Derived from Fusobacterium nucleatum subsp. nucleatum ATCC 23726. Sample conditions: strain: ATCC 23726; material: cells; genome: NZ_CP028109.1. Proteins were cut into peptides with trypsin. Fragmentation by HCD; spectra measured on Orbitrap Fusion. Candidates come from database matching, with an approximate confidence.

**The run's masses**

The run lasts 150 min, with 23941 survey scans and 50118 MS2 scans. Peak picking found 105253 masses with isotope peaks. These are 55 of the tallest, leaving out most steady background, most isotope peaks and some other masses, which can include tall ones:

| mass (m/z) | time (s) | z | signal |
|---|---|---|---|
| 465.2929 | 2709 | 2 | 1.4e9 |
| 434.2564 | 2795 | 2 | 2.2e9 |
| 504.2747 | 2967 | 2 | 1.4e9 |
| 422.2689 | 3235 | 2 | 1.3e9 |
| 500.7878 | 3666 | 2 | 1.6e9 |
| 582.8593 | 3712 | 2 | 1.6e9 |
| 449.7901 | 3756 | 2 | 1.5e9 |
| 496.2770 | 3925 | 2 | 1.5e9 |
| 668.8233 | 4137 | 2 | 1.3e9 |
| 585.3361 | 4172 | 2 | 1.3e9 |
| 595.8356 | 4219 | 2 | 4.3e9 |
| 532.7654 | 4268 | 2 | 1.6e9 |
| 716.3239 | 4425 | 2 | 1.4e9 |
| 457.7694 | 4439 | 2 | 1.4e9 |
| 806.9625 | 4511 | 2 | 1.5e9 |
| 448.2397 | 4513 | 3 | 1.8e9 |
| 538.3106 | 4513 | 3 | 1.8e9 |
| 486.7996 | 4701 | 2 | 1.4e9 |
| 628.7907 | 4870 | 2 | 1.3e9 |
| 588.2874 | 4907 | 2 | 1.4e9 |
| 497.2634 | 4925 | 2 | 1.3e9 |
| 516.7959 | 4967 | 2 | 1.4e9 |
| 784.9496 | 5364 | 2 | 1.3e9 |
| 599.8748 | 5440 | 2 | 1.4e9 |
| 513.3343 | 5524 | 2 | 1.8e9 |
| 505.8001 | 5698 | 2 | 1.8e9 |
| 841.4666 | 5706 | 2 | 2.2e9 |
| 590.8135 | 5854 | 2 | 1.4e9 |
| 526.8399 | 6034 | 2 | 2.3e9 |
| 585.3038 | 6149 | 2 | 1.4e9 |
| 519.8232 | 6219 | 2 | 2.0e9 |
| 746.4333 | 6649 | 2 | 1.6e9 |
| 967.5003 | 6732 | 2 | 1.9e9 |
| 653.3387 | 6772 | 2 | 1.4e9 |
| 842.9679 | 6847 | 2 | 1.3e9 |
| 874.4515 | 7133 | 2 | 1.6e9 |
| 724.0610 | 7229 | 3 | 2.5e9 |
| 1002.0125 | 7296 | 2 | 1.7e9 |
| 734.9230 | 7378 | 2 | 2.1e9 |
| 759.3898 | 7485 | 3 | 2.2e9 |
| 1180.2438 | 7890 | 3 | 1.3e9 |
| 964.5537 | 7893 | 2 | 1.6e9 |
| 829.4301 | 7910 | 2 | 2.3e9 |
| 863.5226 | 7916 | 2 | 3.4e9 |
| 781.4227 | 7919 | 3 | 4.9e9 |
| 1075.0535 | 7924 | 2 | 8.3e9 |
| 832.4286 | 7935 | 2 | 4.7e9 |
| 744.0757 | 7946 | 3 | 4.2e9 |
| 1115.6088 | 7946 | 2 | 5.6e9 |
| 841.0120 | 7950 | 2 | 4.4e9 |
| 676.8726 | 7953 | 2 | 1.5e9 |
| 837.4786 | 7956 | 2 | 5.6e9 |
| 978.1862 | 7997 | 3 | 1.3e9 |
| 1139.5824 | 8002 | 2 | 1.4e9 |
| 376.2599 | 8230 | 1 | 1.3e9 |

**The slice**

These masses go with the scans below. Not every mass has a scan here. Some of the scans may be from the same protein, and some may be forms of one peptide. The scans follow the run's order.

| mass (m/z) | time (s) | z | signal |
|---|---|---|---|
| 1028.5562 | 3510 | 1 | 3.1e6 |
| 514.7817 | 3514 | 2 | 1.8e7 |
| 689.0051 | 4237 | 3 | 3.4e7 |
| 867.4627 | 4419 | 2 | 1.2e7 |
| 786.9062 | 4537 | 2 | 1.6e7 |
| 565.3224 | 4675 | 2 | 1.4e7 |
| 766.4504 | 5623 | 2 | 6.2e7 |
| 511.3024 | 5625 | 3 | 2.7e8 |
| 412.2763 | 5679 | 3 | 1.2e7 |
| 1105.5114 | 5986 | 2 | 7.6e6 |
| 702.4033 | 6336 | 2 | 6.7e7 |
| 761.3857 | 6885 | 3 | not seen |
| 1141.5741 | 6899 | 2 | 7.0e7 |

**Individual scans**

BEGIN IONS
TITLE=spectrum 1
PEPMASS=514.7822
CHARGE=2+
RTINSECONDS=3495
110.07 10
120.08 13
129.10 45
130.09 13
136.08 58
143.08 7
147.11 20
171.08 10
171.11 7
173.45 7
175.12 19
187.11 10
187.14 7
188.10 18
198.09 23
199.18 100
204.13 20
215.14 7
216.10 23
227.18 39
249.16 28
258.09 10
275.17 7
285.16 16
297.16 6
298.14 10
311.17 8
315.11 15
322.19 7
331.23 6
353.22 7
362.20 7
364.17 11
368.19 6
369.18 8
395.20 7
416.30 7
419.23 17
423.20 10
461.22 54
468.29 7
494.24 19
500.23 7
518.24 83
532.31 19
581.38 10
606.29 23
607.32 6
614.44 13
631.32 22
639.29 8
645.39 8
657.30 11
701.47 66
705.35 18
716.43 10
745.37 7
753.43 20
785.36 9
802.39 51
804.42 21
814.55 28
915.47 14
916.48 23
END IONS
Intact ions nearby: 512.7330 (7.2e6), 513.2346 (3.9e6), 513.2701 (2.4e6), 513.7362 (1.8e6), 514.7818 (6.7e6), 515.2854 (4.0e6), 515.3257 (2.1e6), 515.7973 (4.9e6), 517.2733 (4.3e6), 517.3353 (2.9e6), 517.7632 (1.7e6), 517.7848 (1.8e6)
Peaks accounted for: {"y_1 +K": 147.11, "y_2 +G": 204.13, "y_3 +C[Carbamidomethyl]": 364.17, "y_4 +P": 461.22, "y_5 +G": 518.24, "y_6 +I": 631.32, "y_7 +N": 745.37, "y_8 +G": 802.39, "y_9 +L": 915.47, "b_2 +IL": 227.18, "y_1-H2O": 129.10, "y_1-NH3": 130.09, "y_2-NH3": 187.11, "y_8-NH3": 785.36, "a_2": 199.18, "internal-LGN": 285.16, "internal-GPC[Carbamidomethyl]": 315.11}
Proposed peptide: ILGNIGPC[Carbamidomethyl]GK
Reliability: confident, 99%
Lower-ranked matches: -
Protein: PSP1 C-terminal domain protein (yaaT, D5REE9)
Probable co-eluting peptide: IYGDLHALK [z=2] - y_3 331.23, y_4 468.29, y_5 581.38, y_7 753.43, y_8 916.48

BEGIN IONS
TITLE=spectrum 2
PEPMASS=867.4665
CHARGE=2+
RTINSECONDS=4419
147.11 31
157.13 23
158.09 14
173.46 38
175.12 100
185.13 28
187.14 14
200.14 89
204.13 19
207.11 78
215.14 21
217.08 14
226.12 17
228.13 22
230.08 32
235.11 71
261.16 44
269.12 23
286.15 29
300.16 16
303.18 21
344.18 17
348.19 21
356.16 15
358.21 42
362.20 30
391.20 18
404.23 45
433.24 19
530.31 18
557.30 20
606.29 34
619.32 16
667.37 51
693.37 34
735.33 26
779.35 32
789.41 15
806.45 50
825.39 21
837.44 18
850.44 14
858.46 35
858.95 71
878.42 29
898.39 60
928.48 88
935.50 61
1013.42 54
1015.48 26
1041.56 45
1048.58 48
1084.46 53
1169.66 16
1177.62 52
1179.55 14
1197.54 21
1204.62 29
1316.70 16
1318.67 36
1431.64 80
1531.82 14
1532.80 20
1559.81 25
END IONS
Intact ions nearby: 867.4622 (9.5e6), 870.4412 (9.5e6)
Peaks accounted for: {"y_1 +R": 175.12, "y_2 +Q": 303.18, "y_4 +NL": 530.31, "y_5 +Y": 693.37, "y_6 +I": 806.45, "y_7 +E": 935.50, "y_8 +I": 1048.58, "y_9 +E": 1177.62, "y_10++ +R": 667.37, "b_2 +LA": 185.13, "b_5 +SER": 557.30, "b_8 +EIE": 928.48, "b_9 +I": 1041.56, "b_10 +Y": 1204.62, "b_11 +N": 1318.67, "b_13 +LQ": 1559.81, "y_1-NH3": 158.09, "y_2-NH3": 286.15, "y_10-NH3": 1316.70, "a_2": 157.13, "a_13": 1531.82, "prec-H2O++": 858.46, "prec-NH3++": 858.95, "internal-NL-CO": 200.14, "internal-SE": 217.08, "internal-NL": 228.13, "internal-IYN": 391.20}
Proposed peptide: LASEREIEIYNLQR
Reliability: confident, 99%
Lower-ranked matches: -
Protein: PSP1 C-terminal domain protein (yaaT, D5REE9)

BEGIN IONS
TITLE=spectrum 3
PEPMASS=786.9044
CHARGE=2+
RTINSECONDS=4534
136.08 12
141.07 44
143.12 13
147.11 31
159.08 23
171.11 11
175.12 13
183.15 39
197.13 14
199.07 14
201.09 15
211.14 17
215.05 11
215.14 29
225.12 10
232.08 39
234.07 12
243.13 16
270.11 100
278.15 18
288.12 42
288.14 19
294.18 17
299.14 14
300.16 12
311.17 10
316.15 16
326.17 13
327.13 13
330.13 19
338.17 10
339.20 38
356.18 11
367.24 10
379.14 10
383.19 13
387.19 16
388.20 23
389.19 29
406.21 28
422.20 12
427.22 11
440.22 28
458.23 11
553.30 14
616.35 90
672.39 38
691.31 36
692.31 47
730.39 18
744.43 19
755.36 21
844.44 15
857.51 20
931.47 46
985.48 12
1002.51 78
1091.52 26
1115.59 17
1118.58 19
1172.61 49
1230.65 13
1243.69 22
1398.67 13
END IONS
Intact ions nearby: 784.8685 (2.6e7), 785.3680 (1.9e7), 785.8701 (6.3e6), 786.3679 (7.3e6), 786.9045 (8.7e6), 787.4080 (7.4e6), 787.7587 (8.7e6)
Peaks accounted for: {"y_1 +K": 147.11, "y_2 +M": 278.15, "y_3 +Q": 406.21, "y_5 +PI": 616.35, "y_6 +N": 730.39, "y_7 +N": 844.44, "y_8 +S": 931.47, "y_9 +A": 1002.51, "y_10 +I": 1115.59, "y_11 +G": 1172.61, "b_2 +GT": 159.08, "b_3 +E": 288.12, "b_5 +LG": 458.23, "y_3-H2O": 388.20, "y_3-NH3": 389.19, "y_9-NH3": 985.48, "b_2-H2O": 141.07, "b_3-H2O": 270.11, "b_4-H2O": 383.19, "b_5-H2O": 440.22, "b_6-H2O": 553.30, "internal-LG-CO": 143.12, "internal-LG": 171.11, "internal-PI-CO": 183.15, "internal-PI": 211.14, "internal-EL-CO": 215.14, "internal-EL-H2O": 225.12, "internal-EL": 243.13, "internal-ELG": 300.16, "internal-PIQ": 339.20}
Proposed peptide: GTELGIASNNPIQMK
Reliability: confident, 99%
Lower-ranked matches: -
Protein: PSP1 C-terminal domain protein (yaaT, D5REE9)

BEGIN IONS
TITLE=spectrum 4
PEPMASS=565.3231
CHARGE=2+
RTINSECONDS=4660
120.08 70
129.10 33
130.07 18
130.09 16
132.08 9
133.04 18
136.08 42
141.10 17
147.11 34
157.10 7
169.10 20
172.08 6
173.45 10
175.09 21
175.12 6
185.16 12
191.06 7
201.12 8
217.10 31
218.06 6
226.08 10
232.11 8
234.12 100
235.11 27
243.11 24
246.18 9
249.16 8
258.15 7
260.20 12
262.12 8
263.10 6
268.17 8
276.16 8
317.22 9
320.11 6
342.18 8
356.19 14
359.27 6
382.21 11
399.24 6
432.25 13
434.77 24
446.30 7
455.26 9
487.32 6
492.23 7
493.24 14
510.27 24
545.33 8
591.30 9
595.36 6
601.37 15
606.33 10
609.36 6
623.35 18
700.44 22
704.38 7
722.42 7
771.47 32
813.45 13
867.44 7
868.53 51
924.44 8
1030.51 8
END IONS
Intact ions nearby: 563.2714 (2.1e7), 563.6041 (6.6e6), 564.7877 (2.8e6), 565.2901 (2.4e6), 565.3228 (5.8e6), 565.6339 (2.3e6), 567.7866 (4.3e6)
Peaks accounted for: {"y_1 +K": 147.11, "y_2 +V": 246.18, "y_3 +I": 359.27, "y_4 +Q": 487.32, "y_5 +N": 601.37, "y_6 +V": 700.44, "y_7 +A": 771.47, "y_8 +P": 868.53, "y_8++": 434.77, "b_2 +NF": 262.12, "y_1-H2O": 129.10, "y_1-NH3": 130.09, "b_8-NH3": 867.44, "a_2": 234.12, "internal-PAV": 268.17, "internal-VNQ": 342.18, "internal-NQI": 356.19, "internal-PAVN": 382.21, "internal-VNQI": 455.26, "internal-PAVNQ": 510.27, "internal-PAVNQI": 623.35, "immonium F": 120.08}
Proposed peptide: NFPAVNQIVK
Reliability: confident, 99%
Lower-ranked matches: -
Protein: PSP1 C-terminal domain protein (yaaT, D5REE9)
Probable co-eluting peptide: VGC[Carbamidomethyl]GFYSVIK [z=2] - b_2 157.10, y_2 260.20, y_4 446.30, y_5 609.36, y_7 813.45, y_9 1030.51

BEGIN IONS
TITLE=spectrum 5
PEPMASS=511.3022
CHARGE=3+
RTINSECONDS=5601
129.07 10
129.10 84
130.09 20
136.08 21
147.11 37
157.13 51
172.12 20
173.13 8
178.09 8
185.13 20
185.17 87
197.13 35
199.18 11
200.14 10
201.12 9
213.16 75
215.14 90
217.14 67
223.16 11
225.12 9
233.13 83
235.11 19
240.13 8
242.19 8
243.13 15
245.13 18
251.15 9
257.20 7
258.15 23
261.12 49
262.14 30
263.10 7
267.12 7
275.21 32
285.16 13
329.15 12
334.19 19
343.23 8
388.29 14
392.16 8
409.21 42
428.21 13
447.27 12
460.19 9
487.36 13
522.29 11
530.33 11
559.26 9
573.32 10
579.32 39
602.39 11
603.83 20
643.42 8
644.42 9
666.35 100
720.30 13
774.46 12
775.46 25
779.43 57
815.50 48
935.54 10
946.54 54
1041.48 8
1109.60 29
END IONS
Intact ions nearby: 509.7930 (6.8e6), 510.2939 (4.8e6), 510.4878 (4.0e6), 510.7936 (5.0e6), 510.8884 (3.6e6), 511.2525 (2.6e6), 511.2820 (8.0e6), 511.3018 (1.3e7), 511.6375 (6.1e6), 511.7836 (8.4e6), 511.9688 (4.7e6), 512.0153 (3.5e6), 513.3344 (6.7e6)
Peaks accounted for: {"y_1 +K": 147.11, "y_2 +K": 275.21, "y_3 +I": 388.29, "y_4 +V": 487.36, "y_5 +D": 602.39, "y_8 +GGV": 815.50, "y_9 +M": 946.54, "y_10 +Y": 1109.60, "y_11++ +P": 603.83, "b_2 +VL": 213.16, "y_1-H2O": 129.10, "y_1-NH3": 130.09, "y_2-H2O": 257.20, "a_2": 185.17, "internal-GGVD": 329.15, "internal-PYM": 392.16, "immonium Y": 136.08}
Proposed peptide: VLIPYMGGVDVIKK
Reliability: confident, 99%
Lower-ranked matches: -
Protein: Serine--tRNA ligase (serS, Q8RH11)

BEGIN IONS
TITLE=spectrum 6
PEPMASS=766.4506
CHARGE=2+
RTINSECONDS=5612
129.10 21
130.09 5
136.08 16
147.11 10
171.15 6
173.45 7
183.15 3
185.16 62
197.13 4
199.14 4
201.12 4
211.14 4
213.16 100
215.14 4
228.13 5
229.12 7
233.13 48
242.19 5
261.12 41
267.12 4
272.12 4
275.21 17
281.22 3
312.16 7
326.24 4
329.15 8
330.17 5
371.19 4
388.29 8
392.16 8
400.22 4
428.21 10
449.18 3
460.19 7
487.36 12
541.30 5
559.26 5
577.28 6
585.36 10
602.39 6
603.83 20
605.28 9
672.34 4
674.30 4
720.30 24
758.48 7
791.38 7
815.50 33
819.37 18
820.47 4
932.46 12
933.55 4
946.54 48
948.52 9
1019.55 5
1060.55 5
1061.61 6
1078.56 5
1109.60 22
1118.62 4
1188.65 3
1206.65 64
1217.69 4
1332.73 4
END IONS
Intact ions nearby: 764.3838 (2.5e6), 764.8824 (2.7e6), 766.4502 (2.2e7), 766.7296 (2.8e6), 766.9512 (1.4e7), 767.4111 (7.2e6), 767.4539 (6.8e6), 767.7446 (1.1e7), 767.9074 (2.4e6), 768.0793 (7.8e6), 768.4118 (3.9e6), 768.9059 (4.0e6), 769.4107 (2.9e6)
Same neutral mass as scan 5, at another charge and at about the same time. Recurring here: scan 5's y_2, y_3, y_4, y_5, y_8, y_9, y_10 and y_11++.
Peaks accounted for: {"y_1 +K": 147.11, "y_2 +K": 275.21, "y_3 +I": 388.29, "y_4 +V": 487.36, "y_5 +D": 602.39, "y_7 +GV": 758.48, "y_8 +G": 815.50, "y_9 +M": 946.54, "y_10 +Y": 1109.60, "y_11 +P": 1206.65, "y_11++": 603.83, "b_2 +VL": 213.16, "b_3 +I": 326.24, "y_1-H2O": 129.10, "y_1-NH3": 130.09, "y_5-NH3": 585.36, "y_11-H2O": 1188.65, "a_2": 185.16, "internal-IP-CO": 183.15, "internal-IP": 211.14, "internal-PY-CO": 233.13, "internal-IK": 242.19, "internal-PY": 261.12, "internal-GVD": 272.12, "internal-GGVD": 329.15, "internal-GVDV": 371.19, "internal-PYM": 392.16, "internal-PYMG": 449.18, "internal-PYMGGV": 605.28, "immonium Y": 136.08}
Proposed peptide: VLIPYMGGVDVIKK
Reliability: confident, 99%
Lower-ranked matches: -
Protein: Serine--tRNA ligase (serS, Q8RH11)
Probable co-eluting peptide: IDTIYGVSYAVVAPEHPIVEK [z=3] - b_2 229.12, b_3 330.17, y_9 1019.55, y_10 1118.62, y_11 1217.69

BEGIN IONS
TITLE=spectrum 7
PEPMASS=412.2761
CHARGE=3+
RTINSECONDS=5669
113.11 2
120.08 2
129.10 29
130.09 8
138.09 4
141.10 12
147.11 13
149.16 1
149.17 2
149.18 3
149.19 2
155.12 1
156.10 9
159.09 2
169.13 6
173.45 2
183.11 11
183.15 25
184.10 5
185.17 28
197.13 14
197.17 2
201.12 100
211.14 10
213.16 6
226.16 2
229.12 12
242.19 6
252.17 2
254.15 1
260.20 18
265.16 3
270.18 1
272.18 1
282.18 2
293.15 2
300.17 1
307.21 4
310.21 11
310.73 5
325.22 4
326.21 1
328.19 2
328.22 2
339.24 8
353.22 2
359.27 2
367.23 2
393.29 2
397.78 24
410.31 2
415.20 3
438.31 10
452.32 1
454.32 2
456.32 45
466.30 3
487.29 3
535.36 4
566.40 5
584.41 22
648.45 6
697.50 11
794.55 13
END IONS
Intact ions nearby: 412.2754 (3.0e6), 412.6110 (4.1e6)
Peaks accounted for: {"y_1 +K": 147.11, "y_2 +L": 260.20, "y_3 +V": 359.27, "y_4 +P": 456.32, "y_5 +K": 584.41, "y_6 +I": 697.50, "y_7 +P": 794.55, "y_7++": 397.78, "y_8++ +L": 454.32, "b_2 +DL": 229.12, "b_3 +V": 328.19, "y_1-H2O": 129.10, "y_1-NH3": 130.09, "y_2-H2O": 242.19, "y_4-H2O": 438.31, "a_2": 201.12, "internal-PV-CO": 169.13, "internal-LP-CO": 183.15, "internal-LV-CO": 185.17, "internal-PV": 197.13, "internal-LP": 211.14, "internal-LV": 213.16, "internal-KP": 226.16, "internal-VLP": 310.21, "internal-KPV": 325.22, "internal-PIK": 339.24, "internal-LPIK": 452.32, "internal-PIKPV": 535.36, "internal-PIKPVL": 648.45}
Proposed peptide: DLVLPIKPVLK
Reliability: confident, 99%
Lower-ranked matches: -
Protein: PSP1 C-terminal domain protein (yaaT, D5REE9)

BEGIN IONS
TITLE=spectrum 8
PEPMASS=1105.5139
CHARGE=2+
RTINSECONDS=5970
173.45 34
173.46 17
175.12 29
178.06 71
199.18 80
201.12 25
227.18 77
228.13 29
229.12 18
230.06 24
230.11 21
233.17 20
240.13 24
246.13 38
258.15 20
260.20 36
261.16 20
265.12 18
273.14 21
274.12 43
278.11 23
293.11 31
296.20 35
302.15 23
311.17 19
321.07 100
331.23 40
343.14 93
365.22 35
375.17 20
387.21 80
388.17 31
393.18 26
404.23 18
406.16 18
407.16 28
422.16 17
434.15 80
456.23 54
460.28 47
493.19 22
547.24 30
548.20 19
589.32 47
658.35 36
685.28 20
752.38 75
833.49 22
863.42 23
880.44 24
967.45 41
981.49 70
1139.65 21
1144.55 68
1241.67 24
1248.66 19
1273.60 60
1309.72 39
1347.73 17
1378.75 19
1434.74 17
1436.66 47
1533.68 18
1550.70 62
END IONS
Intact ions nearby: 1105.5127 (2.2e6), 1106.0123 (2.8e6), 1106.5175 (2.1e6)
Peaks accounted for: {"y_2 +LK": 260.20, "y_3 +A": 331.23, "y_4 +E": 460.28, "y_5 +E": 589.32, "y_6 +Y": 752.38, "y_7 +Q": 880.44, "y_8 +T": 981.49, "y_9 +Y": 1144.55, "y_10 +E": 1273.60, "y_11 +Y": 1436.66, "y_12 +N": 1550.70, "b_2 +LL": 227.18, "b_3 +C[Carbamidomethyl]": 387.21, "b_4 +C[Carbamidomethyl]": 547.24, "y_7-NH3": 863.42, "y_12-NH3": 1533.68, "a_2": 199.18, "internal-YTQ-H2O": 375.17, "internal-C[Carbamidomethyl]IN": 388.17, "internal-YTQ": 393.18, "internal-NYE": 407.16, "internal-YEE": 422.16, "internal-LC[Carbamidomethyl]C[Carbamidomethyl]": 434.15, "internal-YEEA": 493.19, "internal-C[Carbamidomethyl]C[Carbamidomethyl]IN": 548.20}
Proposed peptide: LLC[Carbamidomethyl]C[Carbamidomethyl]INYEYTQYEEALK
Reliability: confident, 99%
Lower-ranked matches: -
Protein: PSP1 C-terminal domain protein (yaaT, D5REE9)

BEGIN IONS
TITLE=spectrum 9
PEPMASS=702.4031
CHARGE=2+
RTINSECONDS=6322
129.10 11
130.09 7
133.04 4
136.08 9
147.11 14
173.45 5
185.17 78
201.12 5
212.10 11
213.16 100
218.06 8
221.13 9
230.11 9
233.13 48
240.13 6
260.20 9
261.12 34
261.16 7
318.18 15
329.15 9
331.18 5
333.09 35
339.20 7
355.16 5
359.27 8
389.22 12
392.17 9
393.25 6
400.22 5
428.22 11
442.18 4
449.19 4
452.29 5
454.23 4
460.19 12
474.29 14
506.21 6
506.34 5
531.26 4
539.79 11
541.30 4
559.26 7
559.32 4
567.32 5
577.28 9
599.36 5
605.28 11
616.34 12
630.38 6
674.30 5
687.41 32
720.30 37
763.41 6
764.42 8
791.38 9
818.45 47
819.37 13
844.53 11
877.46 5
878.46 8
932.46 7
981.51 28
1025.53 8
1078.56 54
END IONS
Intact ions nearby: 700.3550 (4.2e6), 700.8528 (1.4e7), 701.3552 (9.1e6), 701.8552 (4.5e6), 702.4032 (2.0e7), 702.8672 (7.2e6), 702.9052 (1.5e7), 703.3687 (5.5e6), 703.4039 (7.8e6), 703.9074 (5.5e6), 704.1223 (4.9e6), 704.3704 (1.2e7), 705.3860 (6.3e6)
Compared with scan 5, this peptide measures about 128.09 Da lighter. Shared peaks include that scan's b_2 and y_1. Moved by the same mass: that scan's y_3 to 260.20 (y_2 here), y_4 to 359.27 (y_3 here), y_5 to 474.29 (y_4 here), y_8 to 687.41 (y_7 here), y_9 to 818.45 (y_8 here).
Peaks accounted for: {"y_1 +K": 147.11, "y_2 +I": 260.20, "y_3 +V": 359.27, "y_4 +D": 474.29, "y_6 +GV": 630.38, "y_7 +G": 687.41, "y_8 +M": 818.45, "y_9 +Y": 981.51, "y_10 +P": 1078.56, "y_10++": 539.79, "b_2 +VL": 213.16, "y_1-H2O": 129.10, "y_1-NH3": 130.09, "a_2": 185.17, "internal-PY-CO": 233.13, "internal-PY": 261.12, "internal-GGVD": 329.15, "internal-PYM": 392.17, "internal-PYMG": 449.19, "internal-PYMGG": 506.21, "internal-PYMGGV": 605.28, "immonium Y": 136.08}
Proposed peptide: VLIPYMGGVDVIK
Reliability: confident, 99%
Lower-ranked matches: -
Protein: Serine--tRNA ligase (serS, Q8RH11)
Probable co-eluting peptide: C[Carbamidomethyl]GDIDPAAVLFVK [z=2] - b_2 218.06, b_3 333.09, y_3 393.25, y_4 506.34, y_8 844.53

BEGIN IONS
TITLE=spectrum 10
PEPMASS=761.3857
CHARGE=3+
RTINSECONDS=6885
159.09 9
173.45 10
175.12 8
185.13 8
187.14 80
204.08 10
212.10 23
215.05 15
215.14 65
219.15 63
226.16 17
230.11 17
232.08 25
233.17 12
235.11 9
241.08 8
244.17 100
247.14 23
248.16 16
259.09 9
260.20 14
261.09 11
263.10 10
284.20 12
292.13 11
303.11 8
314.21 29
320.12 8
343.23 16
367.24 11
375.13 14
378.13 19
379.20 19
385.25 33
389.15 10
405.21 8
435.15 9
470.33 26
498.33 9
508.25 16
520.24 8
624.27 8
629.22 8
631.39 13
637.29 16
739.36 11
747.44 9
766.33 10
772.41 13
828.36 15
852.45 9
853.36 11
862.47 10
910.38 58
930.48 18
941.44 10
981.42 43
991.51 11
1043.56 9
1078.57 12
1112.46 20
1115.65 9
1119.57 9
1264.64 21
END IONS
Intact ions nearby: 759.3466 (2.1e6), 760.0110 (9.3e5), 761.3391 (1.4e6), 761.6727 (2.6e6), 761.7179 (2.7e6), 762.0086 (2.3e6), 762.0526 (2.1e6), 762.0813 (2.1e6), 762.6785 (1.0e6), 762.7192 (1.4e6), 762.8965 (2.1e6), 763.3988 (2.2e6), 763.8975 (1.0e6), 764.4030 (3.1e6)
Peaks accounted for: {"y_2 +PK": 244.17, "y_3 +V": 343.23, "y_7": 747.44, "y_8 +D": 862.47, "y_9 +E": 991.51, "y_10 +Q": 1119.57, "b_2 +TL": 215.14, "b_3 +V": 314.21, "b_4 +A": 385.25, "b_5 +I": 498.33, "y_2-H2O": 226.16, "b_4-H2O": 367.24, "a_2": 187.14, "a_5": 470.33, "internal-LVA": 284.20, "internal-GSF": 292.13, "internal-MEN": 375.13, "internal-GSFL": 405.21}
Proposed peptide: TLVAIMENYQQEDGSFLVPK
Reliability: confident, 99%
Lower-ranked matches: -
Protein: Serine--tRNA ligase (serS, Q8RH11)
Probable co-eluting peptide: FVFDDFGLTQMAGSEEEMTK [z=3] - b_2 247.14, y_2 248.16, y_3 379.20, y_4 508.25, b_5 624.27, y_5 637.29, y_6 766.33, b_7 828.36, y_7 853.36, y_8 910.38, b_8 941.44, y_9 981.42, y_10 1112.46

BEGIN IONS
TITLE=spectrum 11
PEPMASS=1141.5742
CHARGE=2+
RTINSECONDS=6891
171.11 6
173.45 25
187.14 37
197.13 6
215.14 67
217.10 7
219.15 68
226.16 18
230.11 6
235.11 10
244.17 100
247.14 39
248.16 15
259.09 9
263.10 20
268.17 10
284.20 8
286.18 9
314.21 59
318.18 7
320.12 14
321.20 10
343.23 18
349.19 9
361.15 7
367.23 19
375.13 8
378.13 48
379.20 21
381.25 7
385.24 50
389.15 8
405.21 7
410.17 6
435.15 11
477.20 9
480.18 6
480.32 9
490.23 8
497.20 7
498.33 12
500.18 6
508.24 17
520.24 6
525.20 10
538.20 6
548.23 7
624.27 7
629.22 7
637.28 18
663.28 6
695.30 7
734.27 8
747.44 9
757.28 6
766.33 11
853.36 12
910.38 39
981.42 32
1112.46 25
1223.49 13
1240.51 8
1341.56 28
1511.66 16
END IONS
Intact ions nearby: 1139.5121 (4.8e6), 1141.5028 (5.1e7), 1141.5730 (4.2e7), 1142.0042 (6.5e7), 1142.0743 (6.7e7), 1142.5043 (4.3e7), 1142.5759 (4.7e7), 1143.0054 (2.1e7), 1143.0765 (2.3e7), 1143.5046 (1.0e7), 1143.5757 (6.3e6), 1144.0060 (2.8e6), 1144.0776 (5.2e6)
Same neutral mass as scan 10, at another charge and at about the same time. Recurring here: scan 10's b_2, b_3, b_4, b_5, y_2, y_3 and y_7.
Peaks accounted for: {"y_2 +PK": 244.17, "y_3 +V": 343.23, "y_7": 747.44, "b_2 +TL": 215.14, "b_3 +V": 314.21, "b_4 +A": 385.24, "b_5 +I": 498.33, "y_2-H2O": 226.16, "b_2-H2O": 197.13, "b_4-H2O": 367.23, "b_5-H2O": 480.32, "a_2": 187.14, "internal-LVA": 284.20, "internal-MEN": 375.13, "internal-GSFL": 405.21, "internal-MENY": 538.20}
Proposed peptide: TLVAIMENYQQEDGSFLVPK
Reliability: fairly confident, 90%
Lower-ranked matches: -
Protein: Serine--tRNA ligase (serS, Q8RH11)
Probable co-eluting peptide: FVFDDFGLTQMAGSEEEMTK [z=2] - b_2 247.14, y_2 248.16, y_3 379.20, y_4 508.24, b_5 624.27, y_5 637.28, y_6 766.33, y_7 853.36, y_8 910.38, y_9 981.42, y_10 1112.46, y_11 1240.51, y_12 1341.56

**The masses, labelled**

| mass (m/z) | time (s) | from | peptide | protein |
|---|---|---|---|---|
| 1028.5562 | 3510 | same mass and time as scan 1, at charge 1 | ILGNIGPC[Carbamidomethyl]GK | yaaT |
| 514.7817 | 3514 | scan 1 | ILGNIGPC[Carbamidomethyl]GK | yaaT |
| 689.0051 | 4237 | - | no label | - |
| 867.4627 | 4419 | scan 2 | LASEREIEIYNLQR | yaaT |
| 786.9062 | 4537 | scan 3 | GTELGIASNNPIQMK | yaaT |
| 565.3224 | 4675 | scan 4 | NFPAVNQIVK | yaaT |
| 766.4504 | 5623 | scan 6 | VLIPYMGGVDVIKK | serS |
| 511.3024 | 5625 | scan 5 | VLIPYMGGVDVIKK | serS |
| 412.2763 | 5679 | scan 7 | DLVLPIKPVLK | yaaT |
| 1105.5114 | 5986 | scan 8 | LLC[Carbamidomethyl]C[Carbamidomethyl]INYEYTQYEEALK | yaaT |
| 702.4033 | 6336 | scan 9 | VLIPYMGGVDVIK | serS |
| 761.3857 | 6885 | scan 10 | TLVAIMENYQQEDGSFLVPK | serS |
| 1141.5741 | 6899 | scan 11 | TLVAIMENYQQEDGSFLVPK | serS |

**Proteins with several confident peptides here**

- Scans 1, 2, 3, 4, 7 and 8: 6 peptides of PSP1 C-terminal domain protein (yaaT, D5REE9). These scans cover residues 61-75, 78-102, 177-186 and 224-250 of its 312 residues.
- Scans 5, 6, 9, 10 and 11: 3 peptides of Serine--tRNA ligase (serS, Q8RH11). These scans cover residues 388-421 of its 421 residues.